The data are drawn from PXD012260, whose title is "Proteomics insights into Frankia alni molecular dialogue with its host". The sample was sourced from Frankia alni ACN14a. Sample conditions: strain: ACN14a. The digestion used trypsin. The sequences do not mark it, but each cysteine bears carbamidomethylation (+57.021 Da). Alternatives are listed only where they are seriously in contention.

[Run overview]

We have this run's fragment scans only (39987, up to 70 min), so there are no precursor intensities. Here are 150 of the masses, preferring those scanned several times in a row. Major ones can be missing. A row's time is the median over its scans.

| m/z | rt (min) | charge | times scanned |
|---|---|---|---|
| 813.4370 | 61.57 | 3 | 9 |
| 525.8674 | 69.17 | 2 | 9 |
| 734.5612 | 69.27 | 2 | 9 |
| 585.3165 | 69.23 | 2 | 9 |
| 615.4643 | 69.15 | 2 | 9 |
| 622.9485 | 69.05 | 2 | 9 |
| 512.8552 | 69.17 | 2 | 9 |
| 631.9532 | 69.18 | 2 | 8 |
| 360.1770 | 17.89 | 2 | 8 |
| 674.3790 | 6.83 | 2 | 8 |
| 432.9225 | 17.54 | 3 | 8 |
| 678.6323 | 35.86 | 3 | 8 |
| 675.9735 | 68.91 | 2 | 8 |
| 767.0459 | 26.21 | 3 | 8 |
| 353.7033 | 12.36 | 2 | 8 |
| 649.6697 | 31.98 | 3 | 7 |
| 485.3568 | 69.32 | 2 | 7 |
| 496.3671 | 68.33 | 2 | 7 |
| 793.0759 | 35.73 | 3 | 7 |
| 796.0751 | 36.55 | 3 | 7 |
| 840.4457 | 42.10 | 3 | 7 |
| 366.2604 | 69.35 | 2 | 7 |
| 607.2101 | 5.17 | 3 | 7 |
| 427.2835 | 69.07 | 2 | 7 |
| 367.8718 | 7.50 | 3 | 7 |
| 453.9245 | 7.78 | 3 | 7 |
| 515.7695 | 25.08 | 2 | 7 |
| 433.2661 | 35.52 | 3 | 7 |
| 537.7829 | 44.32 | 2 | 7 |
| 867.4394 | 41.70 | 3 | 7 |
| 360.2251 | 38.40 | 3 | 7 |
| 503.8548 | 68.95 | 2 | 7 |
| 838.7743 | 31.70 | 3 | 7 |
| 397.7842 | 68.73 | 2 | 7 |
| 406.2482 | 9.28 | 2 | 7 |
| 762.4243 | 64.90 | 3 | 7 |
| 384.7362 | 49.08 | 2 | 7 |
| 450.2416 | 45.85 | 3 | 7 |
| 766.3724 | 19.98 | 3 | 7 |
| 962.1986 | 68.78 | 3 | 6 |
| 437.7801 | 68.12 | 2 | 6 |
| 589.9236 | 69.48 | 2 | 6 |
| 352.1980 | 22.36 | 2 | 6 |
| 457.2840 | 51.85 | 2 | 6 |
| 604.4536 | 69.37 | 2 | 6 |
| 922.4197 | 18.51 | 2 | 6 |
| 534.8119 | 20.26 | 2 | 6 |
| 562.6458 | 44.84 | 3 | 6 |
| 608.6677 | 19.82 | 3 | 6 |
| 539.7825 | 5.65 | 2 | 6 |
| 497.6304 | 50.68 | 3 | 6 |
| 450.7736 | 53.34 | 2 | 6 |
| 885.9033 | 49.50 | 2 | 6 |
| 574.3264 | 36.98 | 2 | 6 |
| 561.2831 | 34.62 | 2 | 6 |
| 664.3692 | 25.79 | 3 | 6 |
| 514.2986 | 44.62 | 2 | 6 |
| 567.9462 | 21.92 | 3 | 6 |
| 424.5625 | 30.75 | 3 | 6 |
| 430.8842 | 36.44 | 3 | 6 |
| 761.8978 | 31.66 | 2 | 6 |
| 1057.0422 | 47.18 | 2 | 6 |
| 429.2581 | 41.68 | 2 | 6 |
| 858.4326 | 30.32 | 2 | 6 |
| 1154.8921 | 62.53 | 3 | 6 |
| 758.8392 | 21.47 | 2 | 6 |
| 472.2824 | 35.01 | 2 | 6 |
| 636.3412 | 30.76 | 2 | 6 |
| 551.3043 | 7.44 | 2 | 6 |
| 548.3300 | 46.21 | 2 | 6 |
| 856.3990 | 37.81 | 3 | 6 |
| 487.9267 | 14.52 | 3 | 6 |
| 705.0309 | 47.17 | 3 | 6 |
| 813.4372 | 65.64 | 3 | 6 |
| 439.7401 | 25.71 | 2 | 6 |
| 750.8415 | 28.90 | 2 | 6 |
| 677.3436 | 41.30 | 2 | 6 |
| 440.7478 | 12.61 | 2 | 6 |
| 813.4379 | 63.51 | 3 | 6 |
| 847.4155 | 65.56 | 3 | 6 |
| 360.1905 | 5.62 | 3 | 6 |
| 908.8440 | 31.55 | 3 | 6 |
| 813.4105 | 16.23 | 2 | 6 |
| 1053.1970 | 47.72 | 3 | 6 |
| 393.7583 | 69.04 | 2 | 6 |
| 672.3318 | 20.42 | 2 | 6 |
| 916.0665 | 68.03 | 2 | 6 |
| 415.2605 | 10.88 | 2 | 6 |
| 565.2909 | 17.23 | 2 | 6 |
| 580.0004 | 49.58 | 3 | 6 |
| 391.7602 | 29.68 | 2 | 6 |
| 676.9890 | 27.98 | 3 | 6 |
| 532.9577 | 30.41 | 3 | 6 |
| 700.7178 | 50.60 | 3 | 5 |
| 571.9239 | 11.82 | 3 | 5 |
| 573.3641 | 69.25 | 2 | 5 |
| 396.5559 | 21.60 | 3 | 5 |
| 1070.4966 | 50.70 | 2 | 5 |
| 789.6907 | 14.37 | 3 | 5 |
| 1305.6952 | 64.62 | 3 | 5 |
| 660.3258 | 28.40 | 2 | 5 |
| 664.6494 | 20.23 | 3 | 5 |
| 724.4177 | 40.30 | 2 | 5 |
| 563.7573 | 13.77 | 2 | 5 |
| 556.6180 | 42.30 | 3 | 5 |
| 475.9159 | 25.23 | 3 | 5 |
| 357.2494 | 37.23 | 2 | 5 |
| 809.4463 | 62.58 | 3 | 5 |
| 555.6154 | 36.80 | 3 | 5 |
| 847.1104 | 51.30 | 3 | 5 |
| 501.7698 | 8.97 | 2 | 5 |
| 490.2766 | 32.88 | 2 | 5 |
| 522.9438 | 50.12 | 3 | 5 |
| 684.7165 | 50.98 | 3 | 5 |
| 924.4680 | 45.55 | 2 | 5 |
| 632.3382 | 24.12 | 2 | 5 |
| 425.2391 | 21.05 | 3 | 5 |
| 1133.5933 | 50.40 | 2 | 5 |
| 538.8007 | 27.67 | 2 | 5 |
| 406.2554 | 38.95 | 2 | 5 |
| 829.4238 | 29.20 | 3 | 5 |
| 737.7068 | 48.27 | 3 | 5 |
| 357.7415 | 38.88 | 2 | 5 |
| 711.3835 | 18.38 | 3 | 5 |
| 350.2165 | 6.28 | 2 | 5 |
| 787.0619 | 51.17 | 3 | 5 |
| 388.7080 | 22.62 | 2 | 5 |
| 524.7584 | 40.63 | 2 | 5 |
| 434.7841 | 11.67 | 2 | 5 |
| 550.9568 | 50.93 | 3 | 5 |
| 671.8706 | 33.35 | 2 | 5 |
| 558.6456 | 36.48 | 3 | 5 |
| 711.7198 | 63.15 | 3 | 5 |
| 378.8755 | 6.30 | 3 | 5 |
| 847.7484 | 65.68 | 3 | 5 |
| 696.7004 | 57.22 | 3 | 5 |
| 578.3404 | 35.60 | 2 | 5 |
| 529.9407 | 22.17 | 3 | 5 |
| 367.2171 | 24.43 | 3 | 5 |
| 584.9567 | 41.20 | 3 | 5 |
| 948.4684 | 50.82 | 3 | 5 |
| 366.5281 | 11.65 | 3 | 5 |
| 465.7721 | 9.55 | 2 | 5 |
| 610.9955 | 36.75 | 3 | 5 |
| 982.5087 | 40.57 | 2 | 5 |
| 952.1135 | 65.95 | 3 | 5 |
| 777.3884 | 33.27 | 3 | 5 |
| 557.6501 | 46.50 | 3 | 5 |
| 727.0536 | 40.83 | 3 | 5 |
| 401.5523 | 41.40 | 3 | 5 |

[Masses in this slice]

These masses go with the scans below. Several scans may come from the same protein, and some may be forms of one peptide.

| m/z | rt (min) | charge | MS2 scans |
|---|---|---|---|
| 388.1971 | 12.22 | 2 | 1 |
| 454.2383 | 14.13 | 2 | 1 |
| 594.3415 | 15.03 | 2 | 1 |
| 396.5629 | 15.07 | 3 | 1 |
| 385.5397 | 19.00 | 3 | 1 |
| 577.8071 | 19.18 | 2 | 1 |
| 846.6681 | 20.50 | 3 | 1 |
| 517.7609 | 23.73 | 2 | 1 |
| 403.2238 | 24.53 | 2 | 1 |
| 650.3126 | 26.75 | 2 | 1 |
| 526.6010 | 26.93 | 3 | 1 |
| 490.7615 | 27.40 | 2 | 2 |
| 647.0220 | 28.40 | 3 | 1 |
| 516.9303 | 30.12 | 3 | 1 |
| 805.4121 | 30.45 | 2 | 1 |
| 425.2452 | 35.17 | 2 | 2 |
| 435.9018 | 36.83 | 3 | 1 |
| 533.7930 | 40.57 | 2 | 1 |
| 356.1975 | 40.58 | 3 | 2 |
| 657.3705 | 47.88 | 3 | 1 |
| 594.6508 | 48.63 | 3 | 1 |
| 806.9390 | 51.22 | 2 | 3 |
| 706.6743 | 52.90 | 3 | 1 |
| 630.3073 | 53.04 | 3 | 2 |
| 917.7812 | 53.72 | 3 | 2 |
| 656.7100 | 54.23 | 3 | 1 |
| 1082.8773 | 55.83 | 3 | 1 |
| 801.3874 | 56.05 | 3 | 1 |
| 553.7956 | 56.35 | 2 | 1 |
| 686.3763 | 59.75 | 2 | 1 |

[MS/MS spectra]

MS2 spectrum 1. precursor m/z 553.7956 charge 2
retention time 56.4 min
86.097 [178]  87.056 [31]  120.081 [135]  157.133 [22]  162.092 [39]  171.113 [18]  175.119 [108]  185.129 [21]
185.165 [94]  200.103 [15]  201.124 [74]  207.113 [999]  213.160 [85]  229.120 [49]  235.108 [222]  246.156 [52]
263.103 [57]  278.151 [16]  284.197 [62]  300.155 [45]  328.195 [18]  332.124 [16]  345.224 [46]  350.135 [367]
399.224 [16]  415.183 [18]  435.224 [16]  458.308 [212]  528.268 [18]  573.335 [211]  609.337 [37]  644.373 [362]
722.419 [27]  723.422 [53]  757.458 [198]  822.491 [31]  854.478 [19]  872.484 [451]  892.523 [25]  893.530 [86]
Peak identities:
- y1, 175.12
- y2, 246.16
- y3, 345.22
- y4, 458.31
- y5, 573.34
- y6, 644.37
- y7, 757.46
- y8, 872.48
- b2, 235.11
- b3, 350.14
- y3-NH3, 328.20
- y8-H2O, 854.48
- b3-H2O, 332.12
- a2, 207.11
- internal-LA-CO, 157.13
- internal-VA, 171.11
- internal-LA, 185.13
- internal-LV-CO, 185.17
- internal-DL-CO, 201.12
- internal-LV, 213.16
- internal-DL, 229.12
- internal-FD, 263.10
- internal-LVA, 284.20
- internal-DLA, 300.16
- internal-ADLV, 399.22
- internal-DLAD, 415.18
- L/I immonium, 86.10
- F immonium, 120.08
Sequence: SFDLADLVAR
Reliability: 0.99
Lower-ranked matches: n/a
Source protein: DNA polymerase I (polA, Q0RGY0)

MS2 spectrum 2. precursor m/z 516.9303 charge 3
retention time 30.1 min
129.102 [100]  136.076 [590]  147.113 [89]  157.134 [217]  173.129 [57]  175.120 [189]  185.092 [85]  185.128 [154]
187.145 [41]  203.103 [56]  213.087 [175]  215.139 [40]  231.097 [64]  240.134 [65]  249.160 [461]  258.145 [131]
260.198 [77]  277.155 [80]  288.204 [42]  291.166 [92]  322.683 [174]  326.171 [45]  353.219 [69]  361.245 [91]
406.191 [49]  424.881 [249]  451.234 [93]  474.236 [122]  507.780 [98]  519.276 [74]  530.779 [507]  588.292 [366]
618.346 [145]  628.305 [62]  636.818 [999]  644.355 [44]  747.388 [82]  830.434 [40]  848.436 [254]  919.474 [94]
Peak identities:
- y1, 175.12
- y5, 644.36
- y5++, 322.68
- y8++, 474.24
- y9++, 530.78
- y10++, 588.29
- y11++, 636.82
- y11+++, 424.88
- b2, 277.16
- y11-NH3++, 628.31
- a2, 249.16
- internal-PD-CO, 185.09
- internal-LT-CO, 187.15
- internal-PD, 213.09
- internal-LT, 215.14
- internal-LPD, 326.17
- Y immonium, 136.08
Sequence: YLPDLTSDNAQRR
Reliability: 0.99
Lower-ranked matches: n/a
Source protein: DNA polymerase I (polA, Q0RGY0)
Likely interfering peptide: LATEVLDGSK, 2+, precursor 516.78. Ions: y1 147.11, b2 185.13, y3 291.17, y4 406.19, y5 519.28, y6 618.35, y7 747.39, y8 848.44, y9 919.47

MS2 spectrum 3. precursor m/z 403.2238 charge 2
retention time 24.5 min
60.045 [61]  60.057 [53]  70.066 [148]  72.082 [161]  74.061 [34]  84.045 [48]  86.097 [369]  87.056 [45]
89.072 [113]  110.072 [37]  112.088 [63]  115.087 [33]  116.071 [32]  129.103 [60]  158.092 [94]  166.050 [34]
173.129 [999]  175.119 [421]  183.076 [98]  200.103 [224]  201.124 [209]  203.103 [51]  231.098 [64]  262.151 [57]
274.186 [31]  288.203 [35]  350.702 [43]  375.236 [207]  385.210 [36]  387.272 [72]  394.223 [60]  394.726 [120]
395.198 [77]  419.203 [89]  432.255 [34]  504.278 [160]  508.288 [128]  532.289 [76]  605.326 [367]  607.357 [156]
Peak identities:
- y1, 175.12
- y2, 262.15
- y3, 375.24
- y4, 504.28
- y5, 605.33
- b2, 201.12
- y1-NH3, 158.09
- y6-H2O++, 350.70
- a1, 60.05
- a2, 173.13
- precursor-H2O++, 394.22
- internal-TE-CO, 203.10
- internal-TE, 231.10
- T immonium, 74.06
- E-H2O immonium, 84.05
- L/I immonium, 86.10
- R-NH3 immonium, 112.09
Sequence: SLTELSR
Reliability: 0.99
Lower-ranked matches: n/a
Source protein: DNA polymerase I (polA, Q0RGY0)

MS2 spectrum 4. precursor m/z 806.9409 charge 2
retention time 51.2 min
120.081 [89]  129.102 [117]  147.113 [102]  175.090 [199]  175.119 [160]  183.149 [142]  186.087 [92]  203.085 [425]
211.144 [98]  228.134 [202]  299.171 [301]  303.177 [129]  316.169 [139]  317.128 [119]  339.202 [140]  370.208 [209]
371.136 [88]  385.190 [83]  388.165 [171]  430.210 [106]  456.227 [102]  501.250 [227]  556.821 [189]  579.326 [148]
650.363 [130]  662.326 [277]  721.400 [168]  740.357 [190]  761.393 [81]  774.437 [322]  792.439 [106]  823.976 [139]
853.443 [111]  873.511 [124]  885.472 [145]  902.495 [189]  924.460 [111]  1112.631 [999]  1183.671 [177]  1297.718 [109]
Peak identities:
- y1, 147.11
- y8, 774.44
- y9, 902.50
- y11, 1112.63
- y11++, 556.82
- y12, 1183.67
- y13, 1297.72
- b2, 203.09
- b3, 316.17
- b4, 430.21
- b5, 501.25
- y1-H2O, 129.10
- y9-NH3, 885.47
- a2, 175.09
- internal-PI-CO, 183.15
- internal-NA, 186.09
- internal-PI, 211.14
- internal-LN, 228.13
- internal-ALN, 299.17
- internal-PIQ, 339.20
- internal-ALNA, 370.21
Sequence: MALNAPIQGSAADIIK
Reliability: 0.90
Lower-ranked matches: n/a
Source protein: DNA polymerase I (polA, Q0RGY0)

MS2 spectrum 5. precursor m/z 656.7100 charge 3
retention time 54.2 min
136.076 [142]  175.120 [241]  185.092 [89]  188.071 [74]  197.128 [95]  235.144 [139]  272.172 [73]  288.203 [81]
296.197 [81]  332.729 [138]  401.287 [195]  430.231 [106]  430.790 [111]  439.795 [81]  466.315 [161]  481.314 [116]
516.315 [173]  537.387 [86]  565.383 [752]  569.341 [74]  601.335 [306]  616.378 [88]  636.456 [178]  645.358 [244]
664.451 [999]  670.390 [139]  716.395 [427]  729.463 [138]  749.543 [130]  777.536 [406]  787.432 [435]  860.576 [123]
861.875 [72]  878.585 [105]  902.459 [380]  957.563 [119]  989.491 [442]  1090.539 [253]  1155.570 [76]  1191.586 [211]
Peak identities:
- y1, 175.12
- y2, 288.20
- y3, 401.29
- y4, 516.32
- y5, 645.36
- y6, 716.40
- y7, 787.43
- y8, 902.46
- y9, 989.49
- y10, 1090.54
- y11, 1191.59
- b4, 466.32
- b5, 565.38
- b6, 664.45
- b6++, 332.73
- b7, 777.54
- b8, 878.59
- b8++, 439.80
- b8-H2O, 860.58
- b8-H2O++, 430.79
- b9-H2O++, 481.31
- a5, 537.39
- a6, 636.46
- a7, 749.54
- internal-PV, 197.13
- internal-PVV, 296.20
Sequence: RIPVVVLTTSDAAEDILR
Reliability: 0.99
Lower-ranked matches: n/a
Source protein: Response regulator (FRAAL6792, Q0RAX5)

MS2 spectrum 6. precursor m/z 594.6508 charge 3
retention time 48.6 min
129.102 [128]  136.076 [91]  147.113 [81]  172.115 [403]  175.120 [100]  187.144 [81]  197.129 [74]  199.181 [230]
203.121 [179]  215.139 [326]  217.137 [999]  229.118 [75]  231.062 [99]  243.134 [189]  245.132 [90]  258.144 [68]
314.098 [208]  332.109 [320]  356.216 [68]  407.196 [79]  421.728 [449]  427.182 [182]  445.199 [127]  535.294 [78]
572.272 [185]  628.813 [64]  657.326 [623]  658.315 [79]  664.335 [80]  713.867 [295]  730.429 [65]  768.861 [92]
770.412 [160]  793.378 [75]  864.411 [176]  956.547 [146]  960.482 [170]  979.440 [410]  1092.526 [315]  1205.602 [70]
Peak identities:
- y1, 175.12
- y7++, 421.73
- y10++, 572.27
- y11++, 628.81
- y12++, 657.33
- y13++, 713.87
- y14++, 770.41
- b2, 243.13
- b3, 356.22
- a2, 215.14
Sequence: ELLIGIGEDPDREGLR
Reliability: 0.90
Lower-ranked matches: n/a
Source protein: GTP cyclohydrolase 1 (folE2, Q0RBH4)
Likely interfering peptide: MIDDTLLDAEEKMEK, 3+, precursor 594.28. Ions: y1 147.11, b2 245.13, y3 407.20, y4 535.29, y5 664.34, y6 793.38, y7 864.41, y8 979.44, y9 1092.53, y10 1205.60

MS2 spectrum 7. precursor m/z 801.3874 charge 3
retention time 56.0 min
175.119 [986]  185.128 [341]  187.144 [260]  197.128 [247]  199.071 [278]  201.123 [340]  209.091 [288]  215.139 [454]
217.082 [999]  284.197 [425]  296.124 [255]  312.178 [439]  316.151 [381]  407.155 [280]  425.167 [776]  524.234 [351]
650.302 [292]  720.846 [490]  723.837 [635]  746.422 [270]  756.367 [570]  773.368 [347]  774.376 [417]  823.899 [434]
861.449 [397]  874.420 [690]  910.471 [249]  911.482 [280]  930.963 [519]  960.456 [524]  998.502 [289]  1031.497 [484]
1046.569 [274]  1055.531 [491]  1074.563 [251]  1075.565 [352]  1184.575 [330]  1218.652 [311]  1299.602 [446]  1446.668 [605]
Peak identities:
- y1, 175.12
- y6, 746.42
- y7, 861.45
- y8, 998.50
- y9, 1055.53
- y10, 1184.58
- y11, 1299.60
- y11++, 650.30
- y12, 1446.67
- y12++, 723.84
- y13++, 773.37
- y14++, 823.90
- y15++, 874.42
- y16++, 930.96
- b2-H2O, 209.09
- b3-H2O, 296.12
- b4-H2O, 425.17
- b5-H2O, 524.23
- internal-LT-CO, 187.14
- internal-LT-H2O, 197.13
- internal-SE-H2O, 199.07
- internal-TV, 201.12
- internal-LT, 215.14
- internal-SE, 217.08
- internal-SEV, 316.15
Sequence: EPSEVLTTVFDEGHDEMVLVR
Reliability: 0.99
Lower-ranked matches: n/a
Source protein: GTP cyclohydrolase 1 (folE2, Q0RBH4)

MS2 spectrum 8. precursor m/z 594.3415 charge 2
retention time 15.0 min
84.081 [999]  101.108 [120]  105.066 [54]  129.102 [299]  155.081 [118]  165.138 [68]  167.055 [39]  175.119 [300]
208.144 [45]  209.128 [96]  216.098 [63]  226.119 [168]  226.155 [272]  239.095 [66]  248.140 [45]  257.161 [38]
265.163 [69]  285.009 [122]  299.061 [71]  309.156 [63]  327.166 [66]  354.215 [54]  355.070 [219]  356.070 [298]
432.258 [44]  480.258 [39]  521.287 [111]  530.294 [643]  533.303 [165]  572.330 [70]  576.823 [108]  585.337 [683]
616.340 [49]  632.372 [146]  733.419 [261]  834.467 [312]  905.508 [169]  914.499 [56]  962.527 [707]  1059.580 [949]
Peak identities:
- y1, 175.12
- y4, 432.26
- y5, 533.30
- y6, 632.37
- y7, 733.42
- y8, 834.47
- y9, 905.51
- y10, 962.53
- y11, 1059.58
- y11++, 530.29
- b2, 226.16
- b4, 354.22
- b10, 914.50
- y2-NH3, 257.16
- y11-H2O++, 521.29
- b2-H2O, 208.14
- b2-NH3, 209.13
- b3-H2O, 265.16
- a1, 101.11
- precursor-H2O++, 585.34
- internal-PG, 155.08
- internal-PGA, 226.12
- internal-PGAT, 327.17
- K-NH3 immonium, 84.08
Sequence: KPGATTVTSAVR
Reliability: 0.99
Lower-ranked matches: n/a
Source protein: GTP cyclohydrolase 1 (folE2, Q0RBH4)

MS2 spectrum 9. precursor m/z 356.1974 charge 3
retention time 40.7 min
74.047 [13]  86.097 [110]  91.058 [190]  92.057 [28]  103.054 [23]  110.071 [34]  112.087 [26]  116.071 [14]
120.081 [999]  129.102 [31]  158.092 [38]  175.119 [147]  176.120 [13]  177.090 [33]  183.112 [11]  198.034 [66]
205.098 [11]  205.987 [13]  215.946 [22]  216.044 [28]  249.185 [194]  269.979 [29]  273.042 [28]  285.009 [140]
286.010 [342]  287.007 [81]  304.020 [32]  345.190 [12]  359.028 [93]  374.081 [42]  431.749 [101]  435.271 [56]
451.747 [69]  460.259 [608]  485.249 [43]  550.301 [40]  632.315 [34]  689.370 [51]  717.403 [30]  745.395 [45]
Peak identities:
- y1, 175.12
- y3, 435.27
- y4, 550.30
- y7++, 431.75
- y8++, 460.26
- b2, 205.10
- b6, 632.32
- y1-NH3, 158.09
- y5-NH3, 689.37
- y5-NH3++, 345.19
- y8-NH3++, 451.75
- L/I immonium, 86.10
- R-NH3 immonium, 112.09
- F immonium, 120.08
- y1 isotope, 176.12
Sequence: FGGVRDFLR
Reliability: 0.99
Lower-ranked matches: n/a
Source protein: DNA polymerase I (polA, Q0RGY0)

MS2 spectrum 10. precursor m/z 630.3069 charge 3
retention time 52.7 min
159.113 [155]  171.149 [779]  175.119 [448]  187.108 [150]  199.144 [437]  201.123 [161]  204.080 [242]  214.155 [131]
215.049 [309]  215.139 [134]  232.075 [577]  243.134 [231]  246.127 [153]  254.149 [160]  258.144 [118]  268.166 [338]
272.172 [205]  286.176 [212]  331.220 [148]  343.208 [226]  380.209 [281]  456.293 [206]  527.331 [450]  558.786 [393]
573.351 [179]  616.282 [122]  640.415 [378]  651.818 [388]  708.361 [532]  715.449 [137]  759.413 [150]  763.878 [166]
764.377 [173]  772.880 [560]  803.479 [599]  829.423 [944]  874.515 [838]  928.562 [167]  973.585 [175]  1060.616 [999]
Peak identities:
- y1, 175.12
- y2, 331.22
- y4, 573.35
- y6, 759.41
- y6++, 380.21
- y9++, 558.79
- y11++, 651.82
- y12++, 708.36
- y13++, 772.88
- y14++, 829.42
- b2, 232.08
- y13-H2O++, 763.88
- a2, 204.08
- y13-H2O++ isotope, 764.38
Sequence: ACLELADELDADLERR
Reliability: 0.99
Lower-ranked matches: n/a
Source protein: DNA polymerase I (polA, Q0RGY0)

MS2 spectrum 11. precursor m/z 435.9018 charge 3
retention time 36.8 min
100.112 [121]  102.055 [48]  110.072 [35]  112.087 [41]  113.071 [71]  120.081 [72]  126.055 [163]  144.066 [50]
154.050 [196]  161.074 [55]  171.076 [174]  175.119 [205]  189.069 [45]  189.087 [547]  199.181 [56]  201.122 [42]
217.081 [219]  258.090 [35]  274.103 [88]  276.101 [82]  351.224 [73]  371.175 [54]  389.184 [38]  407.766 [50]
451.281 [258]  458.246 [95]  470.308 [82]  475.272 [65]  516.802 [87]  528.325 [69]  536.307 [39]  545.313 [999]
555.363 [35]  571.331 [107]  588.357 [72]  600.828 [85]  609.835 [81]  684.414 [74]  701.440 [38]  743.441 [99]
Peak identities:
- y1, 175.12
- y4, 475.27
- y5, 588.36
- y6, 701.44
- y6++, 351.22
- y7++, 407.77
- y8++, 451.28
- y9++, 516.80
- y10++, 545.31
- y11++, 609.84
- b2, 217.08
- b3, 274.10
- y4-NH3, 458.25
- y5-NH3, 571.33
- y6-NH3, 684.41
- y10-H2O++, 536.31
- y11-H2O++, 600.83
- a2, 189.09
- internal-GM-CO, 161.07
- internal-GM, 189.07
- internal-SL, 201.12
- internal-GMS-H2O, 258.09
- internal-GMS, 276.10
- internal-GMSL, 389.18
- E immonium, 102.06
- R-NH3 immonium, 112.09
Sequence: SEGMSLILGSRR
Reliability: 0.99
Lower-ranked matches: n/a
Source protein: GTP cyclohydrolase 1 (folE2, Q0RBH4)

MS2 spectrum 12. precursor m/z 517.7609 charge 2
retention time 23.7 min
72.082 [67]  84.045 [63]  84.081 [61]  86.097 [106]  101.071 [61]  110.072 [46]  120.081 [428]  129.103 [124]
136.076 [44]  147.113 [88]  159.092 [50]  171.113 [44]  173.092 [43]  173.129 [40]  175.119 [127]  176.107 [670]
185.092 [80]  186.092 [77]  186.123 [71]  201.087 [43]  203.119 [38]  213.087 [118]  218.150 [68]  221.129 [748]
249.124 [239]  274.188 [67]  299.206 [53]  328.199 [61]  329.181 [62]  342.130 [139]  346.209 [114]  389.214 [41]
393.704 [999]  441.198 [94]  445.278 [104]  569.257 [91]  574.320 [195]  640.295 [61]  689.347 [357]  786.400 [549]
Peak identities:
- y1, 147.11
- y2, 218.15
- y3, 346.21
- y4, 445.28
- y5, 574.32
- y6, 689.35
- y7, 786.40
- y7++, 393.70
- b2, 249.12
- y1-H2O, 129.10
- y3-H2O, 328.20
- y3-NH3, 329.18
- a2, 221.13
- internal-PD-CO, 185.09
- internal-PD, 213.09
- internal-PDE, 342.13
- internal-PDEV, 441.20
- internal-PDEVQ, 569.26
- internal-PDEVQA, 640.30
- V immonium, 72.08
- E-H2O immonium, 84.05
- K-NH3 immonium, 84.08
- Q immonium, 101.07
- F immonium, 120.08
Sequence: FTPDEVQAK
Reliability: 0.99
Lower-ranked matches: n/a
Source protein: DNA polymerase I (polA, Q0RGY0)

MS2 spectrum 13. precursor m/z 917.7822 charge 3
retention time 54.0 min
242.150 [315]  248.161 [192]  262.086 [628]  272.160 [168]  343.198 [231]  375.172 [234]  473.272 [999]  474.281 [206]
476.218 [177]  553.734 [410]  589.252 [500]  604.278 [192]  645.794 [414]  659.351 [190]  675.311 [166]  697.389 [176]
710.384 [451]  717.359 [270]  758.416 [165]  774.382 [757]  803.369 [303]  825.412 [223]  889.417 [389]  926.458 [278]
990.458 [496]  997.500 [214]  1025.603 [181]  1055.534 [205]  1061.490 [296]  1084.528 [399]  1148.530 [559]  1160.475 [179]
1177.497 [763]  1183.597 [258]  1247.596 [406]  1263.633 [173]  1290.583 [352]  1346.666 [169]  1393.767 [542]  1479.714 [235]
Peak identities: no assignments
Sequence: no reliable match

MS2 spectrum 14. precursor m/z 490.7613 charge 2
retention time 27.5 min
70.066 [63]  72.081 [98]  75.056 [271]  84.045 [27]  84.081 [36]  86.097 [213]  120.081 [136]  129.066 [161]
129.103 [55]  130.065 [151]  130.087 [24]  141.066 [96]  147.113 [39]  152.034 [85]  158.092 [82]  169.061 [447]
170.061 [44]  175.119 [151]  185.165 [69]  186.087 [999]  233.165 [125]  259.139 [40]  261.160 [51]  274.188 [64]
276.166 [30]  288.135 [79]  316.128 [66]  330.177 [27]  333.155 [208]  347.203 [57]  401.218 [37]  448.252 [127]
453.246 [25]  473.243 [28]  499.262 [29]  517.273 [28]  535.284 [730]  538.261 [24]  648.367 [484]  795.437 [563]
Peak identities:
- y1, 175.12
- y2, 276.17
- y3, 347.20
- y4, 448.25
- y5, 535.28
- y6, 648.37
- y7, 795.44
- b2, 186.09
- b3, 333.16
- y2-NH3, 259.14
- y3-NH3, 330.18
- y5-H2O, 517.27
- y8-H2O++, 453.25
- b2-NH3, 169.06
- b3-NH3, 316.13
- a2, 158.09
- internal-FL-CO, 233.17
- internal-FL, 261.16
- Q-NH3 immonium, 84.05
- L/I immonium, 86.10
- F immonium, 120.08
Sequence: GQFLSTATR
Reliability: 0.99
Lower-ranked matches: n/a
Source protein: GTP cyclohydrolase 1 (folE2, Q0RBH4)

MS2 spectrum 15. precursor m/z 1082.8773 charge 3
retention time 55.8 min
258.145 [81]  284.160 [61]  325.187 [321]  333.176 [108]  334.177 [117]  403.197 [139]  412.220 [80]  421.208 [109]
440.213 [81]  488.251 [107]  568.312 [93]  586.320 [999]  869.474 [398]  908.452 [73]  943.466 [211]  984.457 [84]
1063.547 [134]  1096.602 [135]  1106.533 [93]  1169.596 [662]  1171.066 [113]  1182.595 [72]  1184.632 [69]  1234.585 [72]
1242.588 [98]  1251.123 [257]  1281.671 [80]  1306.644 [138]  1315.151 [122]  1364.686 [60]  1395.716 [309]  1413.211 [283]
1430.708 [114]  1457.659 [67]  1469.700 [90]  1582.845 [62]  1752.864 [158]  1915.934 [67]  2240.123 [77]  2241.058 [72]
Peak identities:
- y3, 333.18
- y6, 586.32
- y9, 869.47
- y11, 1096.60
- y14, 1395.72
- y21++, 1063.55
- y23++, 1169.60
- y24++, 1251.12
- y25++, 1315.15
- y26++, 1364.69
- y27++, 1413.21
- b3, 334.18
- b4, 421.21
- b8, 908.45
- y2-H2O, 258.15
- y6-H2O, 568.31
- y25-NH3++, 1306.64
- b4-H2O, 403.20
- internal-SPV, 284.16
- internal-PVQ, 325.19
- internal-SPVQ, 412.22
- internal-DNLP, 440.21
- internal-PVQY, 488.25
Sequence: YGLSPVQYPDFAALRGDPSDNLPSVPGVGEK at M+1
Reliability: 0.90
Lower-ranked matches: n/a
Source protein: DNA polymerase I (polA, Q0RGY0)

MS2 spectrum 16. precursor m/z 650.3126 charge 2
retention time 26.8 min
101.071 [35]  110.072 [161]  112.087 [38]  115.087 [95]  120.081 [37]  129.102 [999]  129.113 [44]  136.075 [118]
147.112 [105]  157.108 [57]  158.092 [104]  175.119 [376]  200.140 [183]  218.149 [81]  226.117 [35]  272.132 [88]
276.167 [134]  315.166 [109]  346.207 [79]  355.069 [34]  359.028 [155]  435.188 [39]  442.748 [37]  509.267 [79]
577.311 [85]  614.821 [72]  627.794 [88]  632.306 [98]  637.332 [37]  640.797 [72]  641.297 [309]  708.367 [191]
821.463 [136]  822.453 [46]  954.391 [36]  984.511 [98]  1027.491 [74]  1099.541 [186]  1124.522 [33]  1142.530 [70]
Peak identities:
- y1, 175.12
- y5, 577.31
- y9, 1027.49
- y10, 1142.53
- b2, 272.13
- b8, 954.39
- b10, 1124.52
- y1-H2O, 157.11
- y1-NH3, 158.09
- a1, 129.11
- precursor-H2O++, 640.80
- precursor-NH3++, 641.30
- R-NH3 immonium, 112.09
- Y immonium, 136.08
Sequence: RDGYTETMLGR at M+1
Reliability: 0.99
Lower-ranked matches: n/a
Source protein: DNA polymerase I (polA, Q0RGY0)

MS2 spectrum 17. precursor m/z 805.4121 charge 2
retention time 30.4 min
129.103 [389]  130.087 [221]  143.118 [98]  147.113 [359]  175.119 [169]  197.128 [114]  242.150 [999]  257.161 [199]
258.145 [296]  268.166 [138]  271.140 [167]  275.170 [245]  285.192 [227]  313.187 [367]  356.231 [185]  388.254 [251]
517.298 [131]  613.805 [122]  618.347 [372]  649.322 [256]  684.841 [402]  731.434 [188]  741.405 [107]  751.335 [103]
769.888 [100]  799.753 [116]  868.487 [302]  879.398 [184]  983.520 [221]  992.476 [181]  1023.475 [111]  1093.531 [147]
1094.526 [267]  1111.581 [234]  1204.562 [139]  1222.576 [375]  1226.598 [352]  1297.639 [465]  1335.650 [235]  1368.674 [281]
Peak identities:
- y1, 147.11
- y2, 275.17
- y3, 388.25
- y4, 517.30
- y5, 618.35
- y6, 731.43
- y7, 868.49
- y8, 983.52
- y9, 1111.58
- y10, 1226.60
- y10++, 613.81
- y11, 1297.64
- y11++, 649.32
- y12, 1368.67
- y12++, 684.84
- y14++, 769.89
- b3, 242.15
- b4, 313.19
- b9, 879.40
- b10, 992.48
- b11, 1093.53
- b12, 1222.58
- b13, 1335.65
- y1-H2O, 129.10
- y1-NH3, 130.09
- y2-H2O, 257.16
- y2-NH3, 258.15
- b12-H2O, 1204.56
- a4, 285.19
Sequence: AGIAADQDHLTELQK
Reliability: 0.99
Lower-ranked matches: n/a
Source protein: DNA polymerase I (polA, Q0RGY0)

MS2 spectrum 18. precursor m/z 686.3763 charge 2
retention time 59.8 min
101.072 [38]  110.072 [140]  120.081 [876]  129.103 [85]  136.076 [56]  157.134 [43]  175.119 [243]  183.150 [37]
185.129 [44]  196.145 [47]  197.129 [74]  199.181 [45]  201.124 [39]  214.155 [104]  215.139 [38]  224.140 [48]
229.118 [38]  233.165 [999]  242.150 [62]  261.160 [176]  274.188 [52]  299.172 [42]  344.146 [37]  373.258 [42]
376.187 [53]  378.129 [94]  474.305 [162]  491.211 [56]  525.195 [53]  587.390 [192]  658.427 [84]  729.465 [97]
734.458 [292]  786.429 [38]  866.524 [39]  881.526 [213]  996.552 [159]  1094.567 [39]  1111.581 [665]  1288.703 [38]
Peak identities:
- y1, 175.12
- y2, 274.19
- y3, 373.26
- y4, 474.31
- y5, 587.39
- y6, 734.46
- y7, 881.53
- y8, 996.55
- y9, 1111.58
- b2, 261.16
- b3, 376.19
- b4, 491.21
- a2, 233.17
- internal-IT-H2O, 197.13
- internal-TV, 201.12
- internal-IT, 215.14
- internal-ID, 229.12
- internal-IDD, 344.15
- internal-DDF, 378.13
- internal-DDFF, 525.20
- F immonium, 120.08
Sequence: FIDDFFITVVR
Reliability: 0.90
Lower-ranked matches: n/a
Source protein: Response regulator (FRAAL6792, Q0RAX5)

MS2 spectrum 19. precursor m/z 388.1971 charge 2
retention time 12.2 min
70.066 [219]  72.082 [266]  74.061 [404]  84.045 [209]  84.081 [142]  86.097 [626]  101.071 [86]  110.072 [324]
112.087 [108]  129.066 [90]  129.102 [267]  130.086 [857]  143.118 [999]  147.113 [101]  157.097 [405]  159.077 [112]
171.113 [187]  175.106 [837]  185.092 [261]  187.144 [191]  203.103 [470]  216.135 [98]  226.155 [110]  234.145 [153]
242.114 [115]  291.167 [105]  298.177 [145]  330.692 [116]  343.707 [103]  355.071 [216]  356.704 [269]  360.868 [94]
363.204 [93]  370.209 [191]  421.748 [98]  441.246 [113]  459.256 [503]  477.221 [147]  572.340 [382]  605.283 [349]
Peak identities:
- y4, 477.22
- y6, 605.28
- b2, 171.11
- b5, 370.21
- a2, 143.12
- L/I immonium, 86.10
- R-NH3 immonium, 112.09
Sequence: GIGAACAR
Reliability: 0.90
Lower-ranked matches: n/a
Source protein: Short chain dehydrogenase (FRAAL3084, Q0RL77)

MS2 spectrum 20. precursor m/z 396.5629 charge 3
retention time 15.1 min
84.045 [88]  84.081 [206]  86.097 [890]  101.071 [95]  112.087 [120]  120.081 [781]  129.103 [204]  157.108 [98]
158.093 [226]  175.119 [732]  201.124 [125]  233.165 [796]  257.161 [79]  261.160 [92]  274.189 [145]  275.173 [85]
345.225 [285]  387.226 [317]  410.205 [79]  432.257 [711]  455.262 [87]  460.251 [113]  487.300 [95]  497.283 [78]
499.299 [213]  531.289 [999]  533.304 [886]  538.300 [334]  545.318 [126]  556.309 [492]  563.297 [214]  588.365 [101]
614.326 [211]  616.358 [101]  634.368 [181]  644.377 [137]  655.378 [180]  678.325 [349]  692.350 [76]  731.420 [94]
The same neutral mass as scan 8, at another charge and at about the same time. Shared peaks include scan 8's y1, y4 and y5.
Peak identities:
- y1, 175.12
- y2, 274.19
- y3, 345.23
- y4, 432.26
- y5, 533.30
- b5, 455.26
- b6, 556.31
- b7, 655.38
- y1-H2O, 157.11
- y1-NH3, 158.09
- y2-NH3, 257.16
- b6-H2O, 538.30
- K-NH3 immonium, 84.08
- R-NH3 immonium, 112.09
Sequence: KPGATTVTSAVR
Reliability: 0.99
Lower-ranked matches: n/a
Source protein: GTP cyclohydrolase 1 (folE2, Q0RBH4)
Likely interfering peptide: FIAGQGAK, 2+, precursor 396.22. Ions: b2 261.16, y3 275.17, y5 460.25, y6 531.29, y7 644.38

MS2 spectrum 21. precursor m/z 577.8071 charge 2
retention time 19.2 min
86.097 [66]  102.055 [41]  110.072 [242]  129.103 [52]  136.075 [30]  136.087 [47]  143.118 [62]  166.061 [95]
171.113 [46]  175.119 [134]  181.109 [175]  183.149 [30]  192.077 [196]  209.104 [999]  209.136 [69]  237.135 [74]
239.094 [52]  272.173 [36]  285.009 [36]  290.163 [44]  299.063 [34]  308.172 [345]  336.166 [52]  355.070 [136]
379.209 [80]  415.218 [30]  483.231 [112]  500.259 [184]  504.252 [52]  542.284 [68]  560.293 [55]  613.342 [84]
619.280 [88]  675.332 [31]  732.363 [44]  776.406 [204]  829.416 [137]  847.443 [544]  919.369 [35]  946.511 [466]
Peak identities:
- y1, 175.12
- y4, 500.26
- y5, 613.34
- y6, 776.41
- y7, 847.44
- y8, 946.51
- y9++, 542.28
- b2, 209.10
- b3, 308.17
- b4, 379.21
- y4-NH3, 483.23
- b3-H2O, 290.16
- a2, 181.11
- internal-VA-CO, 143.12
- internal-VA, 171.11
- internal-HV, 237.14
- L/I immonium, 86.10
- H immonium, 110.07
- Y immonium, 136.08
Sequence: AHVAYIPNNR
Reliability: 0.99
Lower-ranked matches: n/a
Source protein: GTP cyclohydrolase 1 (folE2, Q0RBH4)

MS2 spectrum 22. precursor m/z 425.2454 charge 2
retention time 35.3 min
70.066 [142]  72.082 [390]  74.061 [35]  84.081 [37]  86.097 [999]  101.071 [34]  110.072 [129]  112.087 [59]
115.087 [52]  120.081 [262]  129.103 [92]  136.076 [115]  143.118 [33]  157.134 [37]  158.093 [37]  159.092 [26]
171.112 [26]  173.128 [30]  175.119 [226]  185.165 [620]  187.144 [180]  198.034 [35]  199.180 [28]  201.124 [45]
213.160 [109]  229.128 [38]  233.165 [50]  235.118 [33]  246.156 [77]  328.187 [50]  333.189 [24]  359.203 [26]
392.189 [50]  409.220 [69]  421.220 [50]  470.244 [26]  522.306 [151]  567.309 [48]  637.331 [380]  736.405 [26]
Peak identities:
- y1, 175.12
- y2, 246.16
- y3, 409.22
- y4, 522.31
- y5, 637.33
- y6, 736.41
- b2, 213.16
- b3, 328.19
- y1-NH3, 158.09
- y2-NH3, 229.13
- y3-NH3, 392.19
- a2, 185.17
- V immonium, 72.08
- L/I immonium, 86.10
- R-NH3 immonium, 112.09
- Y immonium, 136.08
Sequence: LVDLYAR
Reliability: 0.99
Lower-ranked matches: n/a
Source protein: GTP cyclohydrolase 1 (folE2, Q0RBH4)

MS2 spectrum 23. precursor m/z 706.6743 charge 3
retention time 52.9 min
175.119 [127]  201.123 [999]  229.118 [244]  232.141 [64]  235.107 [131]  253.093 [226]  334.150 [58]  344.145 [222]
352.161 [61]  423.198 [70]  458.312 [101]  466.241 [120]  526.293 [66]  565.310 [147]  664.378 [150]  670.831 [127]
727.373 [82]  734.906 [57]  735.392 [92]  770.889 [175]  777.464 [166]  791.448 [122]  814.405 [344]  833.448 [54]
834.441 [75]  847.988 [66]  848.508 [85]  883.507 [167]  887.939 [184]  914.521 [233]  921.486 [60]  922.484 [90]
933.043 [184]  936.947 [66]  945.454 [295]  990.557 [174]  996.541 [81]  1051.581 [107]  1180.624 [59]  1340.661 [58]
Peak identities:
- y1, 175.12
- y2, 232.14
- y4, 466.24
- y5, 565.31
- y6, 664.38
- y7, 777.46
- y8, 914.52
- y9, 1051.58
- y9++, 526.29
- y10, 1180.62
- y11, 1340.66
- y11++, 670.83
- y12++, 727.37
- y13++, 770.89
- y14++, 814.41
- y15++, 887.94
- y16++, 945.45
- b2, 229.12
- b3, 344.15
- y16-NH3++, 936.95
- a2, 201.12
- internal-FS, 235.11
Sequence: DIDFSSLCEHHLVVFSGR
Reliability: 0.99
Lower-ranked matches: n/a
Source protein: GTP cyclohydrolase 1 (folE2, Q0RBH4)

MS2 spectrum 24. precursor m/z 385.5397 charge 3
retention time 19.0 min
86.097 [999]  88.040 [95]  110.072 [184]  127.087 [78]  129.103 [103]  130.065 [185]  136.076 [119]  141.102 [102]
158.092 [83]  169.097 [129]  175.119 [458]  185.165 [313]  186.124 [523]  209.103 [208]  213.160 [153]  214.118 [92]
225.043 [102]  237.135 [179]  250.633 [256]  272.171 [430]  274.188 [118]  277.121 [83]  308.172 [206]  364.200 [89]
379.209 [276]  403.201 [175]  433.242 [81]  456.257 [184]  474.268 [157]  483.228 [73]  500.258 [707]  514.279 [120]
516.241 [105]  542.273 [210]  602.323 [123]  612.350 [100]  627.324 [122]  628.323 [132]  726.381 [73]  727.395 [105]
The same neutral mass as scan 21, at another charge and at about the same time. Shared peaks include that scan's b2, b3, b4, y1 and y4.
Peak identities:
- y1, 175.12
- y3, 403.20
- y4, 500.26
- y4++, 250.63
- b2, 209.10
- b3, 308.17
- b4, 379.21
- b5, 542.27
- y1-NH3, 158.09
- y4-NH3, 483.23
- a5, 514.28
- internal-HV, 237.14
- L/I immonium, 86.10
- H immonium, 110.07
- Y immonium, 136.08
Sequence: AHVAYIPNNR
Reliability: 0.99
Lower-ranked matches: n/a
Source protein: GTP cyclohydrolase 1 (folE2, Q0RBH4)
Likely interfering peptide: ERVAVGAAEVR, 3+, precursor 386.22. Ions: y2 274.19, b4 456.26, y4 474.27, y6 602.32, b6 612.35

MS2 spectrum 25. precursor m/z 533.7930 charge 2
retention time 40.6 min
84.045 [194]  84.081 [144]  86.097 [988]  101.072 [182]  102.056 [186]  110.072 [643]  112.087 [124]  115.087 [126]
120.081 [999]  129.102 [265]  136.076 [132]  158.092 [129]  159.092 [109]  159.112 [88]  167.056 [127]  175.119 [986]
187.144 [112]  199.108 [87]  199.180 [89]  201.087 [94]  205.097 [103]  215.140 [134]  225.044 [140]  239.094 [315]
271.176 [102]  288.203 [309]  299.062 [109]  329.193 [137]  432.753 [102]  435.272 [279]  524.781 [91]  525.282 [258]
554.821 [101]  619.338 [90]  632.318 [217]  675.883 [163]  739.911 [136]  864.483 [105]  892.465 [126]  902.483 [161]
Same neutral mass as scan 9, in a different charge state and at about the same time. Recurring here: that scan's b2, b6, y1 and y3.
Peak identities:
- y1, 175.12
- y2, 288.20
- y3, 435.27
- b2, 205.10
- b6, 632.32
- b8, 892.47
- y1-NH3, 158.09
- y2-NH3, 271.18
- y8-NH3, 902.48
- precursor-NH3++, 525.28
- L/I immonium, 86.10
- R-NH3 immonium, 112.09
- F immonium, 120.08
Sequence: FGGVRDFLR
Reliability: 0.99
Lower-ranked matches: n/a
Source protein: DNA polymerase I (polA, Q0RGY0)

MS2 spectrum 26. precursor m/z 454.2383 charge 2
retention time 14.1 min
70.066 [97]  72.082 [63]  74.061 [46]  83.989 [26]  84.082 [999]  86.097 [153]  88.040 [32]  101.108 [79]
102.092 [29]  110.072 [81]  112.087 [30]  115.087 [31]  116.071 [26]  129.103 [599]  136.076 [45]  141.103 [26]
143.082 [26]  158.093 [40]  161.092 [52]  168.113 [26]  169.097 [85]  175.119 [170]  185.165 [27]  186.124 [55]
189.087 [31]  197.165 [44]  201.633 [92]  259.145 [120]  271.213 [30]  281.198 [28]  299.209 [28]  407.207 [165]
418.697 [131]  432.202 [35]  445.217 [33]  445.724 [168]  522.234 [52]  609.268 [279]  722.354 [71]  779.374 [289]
Peak identities:
- y1, 175.12
- y3, 407.21
- y4, 522.23
- y5, 609.27
- y6, 722.35
- y7, 779.37
- b2, 186.12
- b3, 299.21
- y1-NH3, 158.09
- b2-H2O, 168.11
- b2-NH3, 169.10
- b3-H2O, 281.20
- a1, 101.11
- a3, 271.21
- precursor-NH3++, 445.72
- T immonium, 74.06
- K-NH3 immonium, 84.08
- L/I immonium, 86.10
- D immonium, 88.04
- R-NH3 immonium, 112.09
Sequence: KGISDMTR
Reliability: 0.99
Lower-ranked matches: n/a
Source protein: DNA polymerase I (polA, Q0RGY0)

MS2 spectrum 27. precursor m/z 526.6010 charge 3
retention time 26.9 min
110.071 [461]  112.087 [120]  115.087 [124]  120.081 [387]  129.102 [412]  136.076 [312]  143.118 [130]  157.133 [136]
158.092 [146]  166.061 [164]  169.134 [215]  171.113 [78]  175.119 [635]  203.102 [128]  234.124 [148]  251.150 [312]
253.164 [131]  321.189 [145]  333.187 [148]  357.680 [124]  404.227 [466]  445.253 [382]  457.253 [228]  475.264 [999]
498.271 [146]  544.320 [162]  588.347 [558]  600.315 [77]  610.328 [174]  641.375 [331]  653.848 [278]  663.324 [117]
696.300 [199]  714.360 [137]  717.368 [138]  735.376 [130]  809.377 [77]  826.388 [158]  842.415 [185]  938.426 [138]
Peak identities:
- y1, 175.12
- y3, 333.19
- y4, 404.23
- y5, 475.26
- y6, 588.35
- y7, 735.38
- b2, 251.15
- b5, 600.32
- b6, 714.36
- b6++, 357.68
- b7, 842.42
- y1-NH3, 158.09
- y5-H2O, 457.25
- y7-H2O, 717.37
- internal-TT, 203.10
- H immonium, 110.07
- R-NH3 immonium, 112.09
- F immonium, 120.08
Sequence: IHTTFNQM[Oxidation]IAATGR at M+1
Reliability: 0.99
Lower-ranked matches: n/a
Source protein: DNA polymerase I (polA, Q0RGY0)

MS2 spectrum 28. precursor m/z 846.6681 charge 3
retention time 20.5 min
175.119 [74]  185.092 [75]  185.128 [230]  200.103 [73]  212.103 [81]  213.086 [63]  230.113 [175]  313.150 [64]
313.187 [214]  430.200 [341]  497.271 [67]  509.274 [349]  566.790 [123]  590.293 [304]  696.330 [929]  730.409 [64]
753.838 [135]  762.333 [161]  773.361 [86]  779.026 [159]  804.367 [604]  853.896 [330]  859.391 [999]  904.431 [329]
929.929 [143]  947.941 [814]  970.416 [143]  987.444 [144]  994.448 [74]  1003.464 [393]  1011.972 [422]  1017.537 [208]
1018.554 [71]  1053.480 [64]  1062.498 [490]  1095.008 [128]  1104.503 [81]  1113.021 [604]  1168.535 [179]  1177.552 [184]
Peak identities: no assignments
Sequence: none found

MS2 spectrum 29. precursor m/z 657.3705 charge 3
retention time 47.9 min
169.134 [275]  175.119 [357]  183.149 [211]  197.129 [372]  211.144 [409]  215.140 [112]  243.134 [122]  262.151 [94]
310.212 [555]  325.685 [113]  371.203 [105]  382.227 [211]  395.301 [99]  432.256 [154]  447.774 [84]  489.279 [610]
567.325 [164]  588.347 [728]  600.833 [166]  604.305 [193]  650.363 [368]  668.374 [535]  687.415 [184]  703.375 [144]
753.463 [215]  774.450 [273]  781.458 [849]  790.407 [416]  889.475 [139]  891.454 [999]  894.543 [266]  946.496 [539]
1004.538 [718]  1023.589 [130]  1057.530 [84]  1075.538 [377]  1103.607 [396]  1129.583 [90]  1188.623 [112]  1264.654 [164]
Peak identities: no assignments
Sequence: no peptide assigned

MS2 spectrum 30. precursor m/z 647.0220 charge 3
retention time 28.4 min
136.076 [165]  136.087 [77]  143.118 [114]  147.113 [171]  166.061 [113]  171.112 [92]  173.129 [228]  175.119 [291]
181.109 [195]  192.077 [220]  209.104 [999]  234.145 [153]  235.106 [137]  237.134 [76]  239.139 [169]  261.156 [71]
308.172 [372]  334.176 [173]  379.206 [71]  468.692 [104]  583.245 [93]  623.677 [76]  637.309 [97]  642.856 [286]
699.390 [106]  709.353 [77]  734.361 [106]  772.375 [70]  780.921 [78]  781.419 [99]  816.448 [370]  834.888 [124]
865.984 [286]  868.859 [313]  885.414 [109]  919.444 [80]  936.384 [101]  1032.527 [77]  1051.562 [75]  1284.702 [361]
Against scan 21, this peptide measures about 784.44 Da heavier. Shared peaks include that scan's b2, b3 and b4. Shifted by that mass: that scan's y4 to 1284.70 (y12 here).
Peak identities:
- y1, 147.11
- y2, 234.15
- y12, 1284.70
- y12++, 642.86
- y15++, 816.45
- y16++, 865.98
- b2, 209.10
- b3, 308.17
- b4, 379.21
- a2, 181.11
- internal-VA-CO, 143.12
- internal-VA, 171.11
- internal-AY, 235.11
- internal-HV, 237.13
- internal-VAY, 334.18
- Y immonium, 136.08
Sequence: AHVAYIPNNRGQITGLSK
Reliability: 0.90
Lower-ranked matches: n/a
Source protein: GTP cyclohydrolase 1 (folE2, Q0RBH4)

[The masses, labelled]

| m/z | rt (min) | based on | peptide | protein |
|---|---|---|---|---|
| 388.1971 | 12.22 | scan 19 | GIGAACAR | Short chain dehydrogenase (Q0RL77) |
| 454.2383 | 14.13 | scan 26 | KGISDMTR | polA |
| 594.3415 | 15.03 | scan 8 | KPGATTVTSAVR | folE2 |
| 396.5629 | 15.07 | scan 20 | KPGATTVTSAVR | folE2 |
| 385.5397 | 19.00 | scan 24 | AHVAYIPNNR | folE2 |
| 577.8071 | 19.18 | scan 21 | AHVAYIPNNR | folE2 |
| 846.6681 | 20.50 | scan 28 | unlabelled | - |
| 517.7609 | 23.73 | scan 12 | FTPDEVQAK | polA |
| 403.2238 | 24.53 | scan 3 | SLTELSR | polA |
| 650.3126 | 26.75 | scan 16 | RDGYTETMLGR at M+1 | polA |
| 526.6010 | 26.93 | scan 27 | IHTTFNQM[Oxidation]IAATGR at M+1 | polA |
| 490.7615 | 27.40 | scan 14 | GQFLSTATR | folE2 |
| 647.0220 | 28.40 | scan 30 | AHVAYIPNNRGQITGLSK | folE2 |
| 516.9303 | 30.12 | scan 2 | YLPDLTSDNAQRR | polA |
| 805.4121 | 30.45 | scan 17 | AGIAADQDHLTELQK | polA |
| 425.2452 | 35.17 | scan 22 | LVDLYAR | folE2 |
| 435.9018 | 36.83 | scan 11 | SEGMSLILGSRR | folE2 |
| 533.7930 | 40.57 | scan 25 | FGGVRDFLR | polA |
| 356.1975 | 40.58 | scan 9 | FGGVRDFLR | polA |
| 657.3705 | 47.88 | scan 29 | unlabelled | - |
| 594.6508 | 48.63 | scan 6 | ELLIGIGEDPDREGLR | folE2 |
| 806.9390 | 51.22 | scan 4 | MALNAPIQGSAADIIK | polA |
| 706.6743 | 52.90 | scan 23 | DIDFSSLCEHHLVVFSGR | folE2 |
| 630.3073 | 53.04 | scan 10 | ACLELADELDADLERR | polA |
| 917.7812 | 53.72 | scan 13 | unlabelled | - |
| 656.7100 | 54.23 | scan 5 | RIPVVVLTTSDAAEDILR | Response regulator (Q0RAX5) |
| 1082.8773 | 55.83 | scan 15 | YGLSPVQYPDFAALRGDPSDNLPSVPGVGEK at M+1 | polA |
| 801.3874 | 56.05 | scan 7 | EPSEVLTTVFDEGHDEMVLVR | folE2 |
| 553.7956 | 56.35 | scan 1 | SFDLADLVAR | polA |
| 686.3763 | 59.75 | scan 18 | FIDDFFITVVR | Response regulator (Q0RAX5) |

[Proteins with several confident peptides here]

- Scans 1, 2, 3, 4, 9, 10, 12, 15, 16, 17, 25, 26 and 27: 12 peptides of DNA polymerase I (polA, Q0RGY0). These scans cover residues 149-196, 238-244, 415-424, 460-475, 498-512, 609-622, 750-758, 766-776, 779-791 and 797-812 of its 884 residues.
- Scans 5 and 18: 2 peptides of Response regulator (FRAAL6792, Q0RAX5). These scans cover residues 92-109 and 134-144 of its 148 residues.
- Scans 6, 7, 8, 11, 14, 20, 21, 22, 23, 24 and 30: 9 peptides of GTP cyclohydrolase 1 (folE2, Q0RBH4). These scans cover residues 7-22, 42-98, 102-108 and 151-183 of its 183 residues.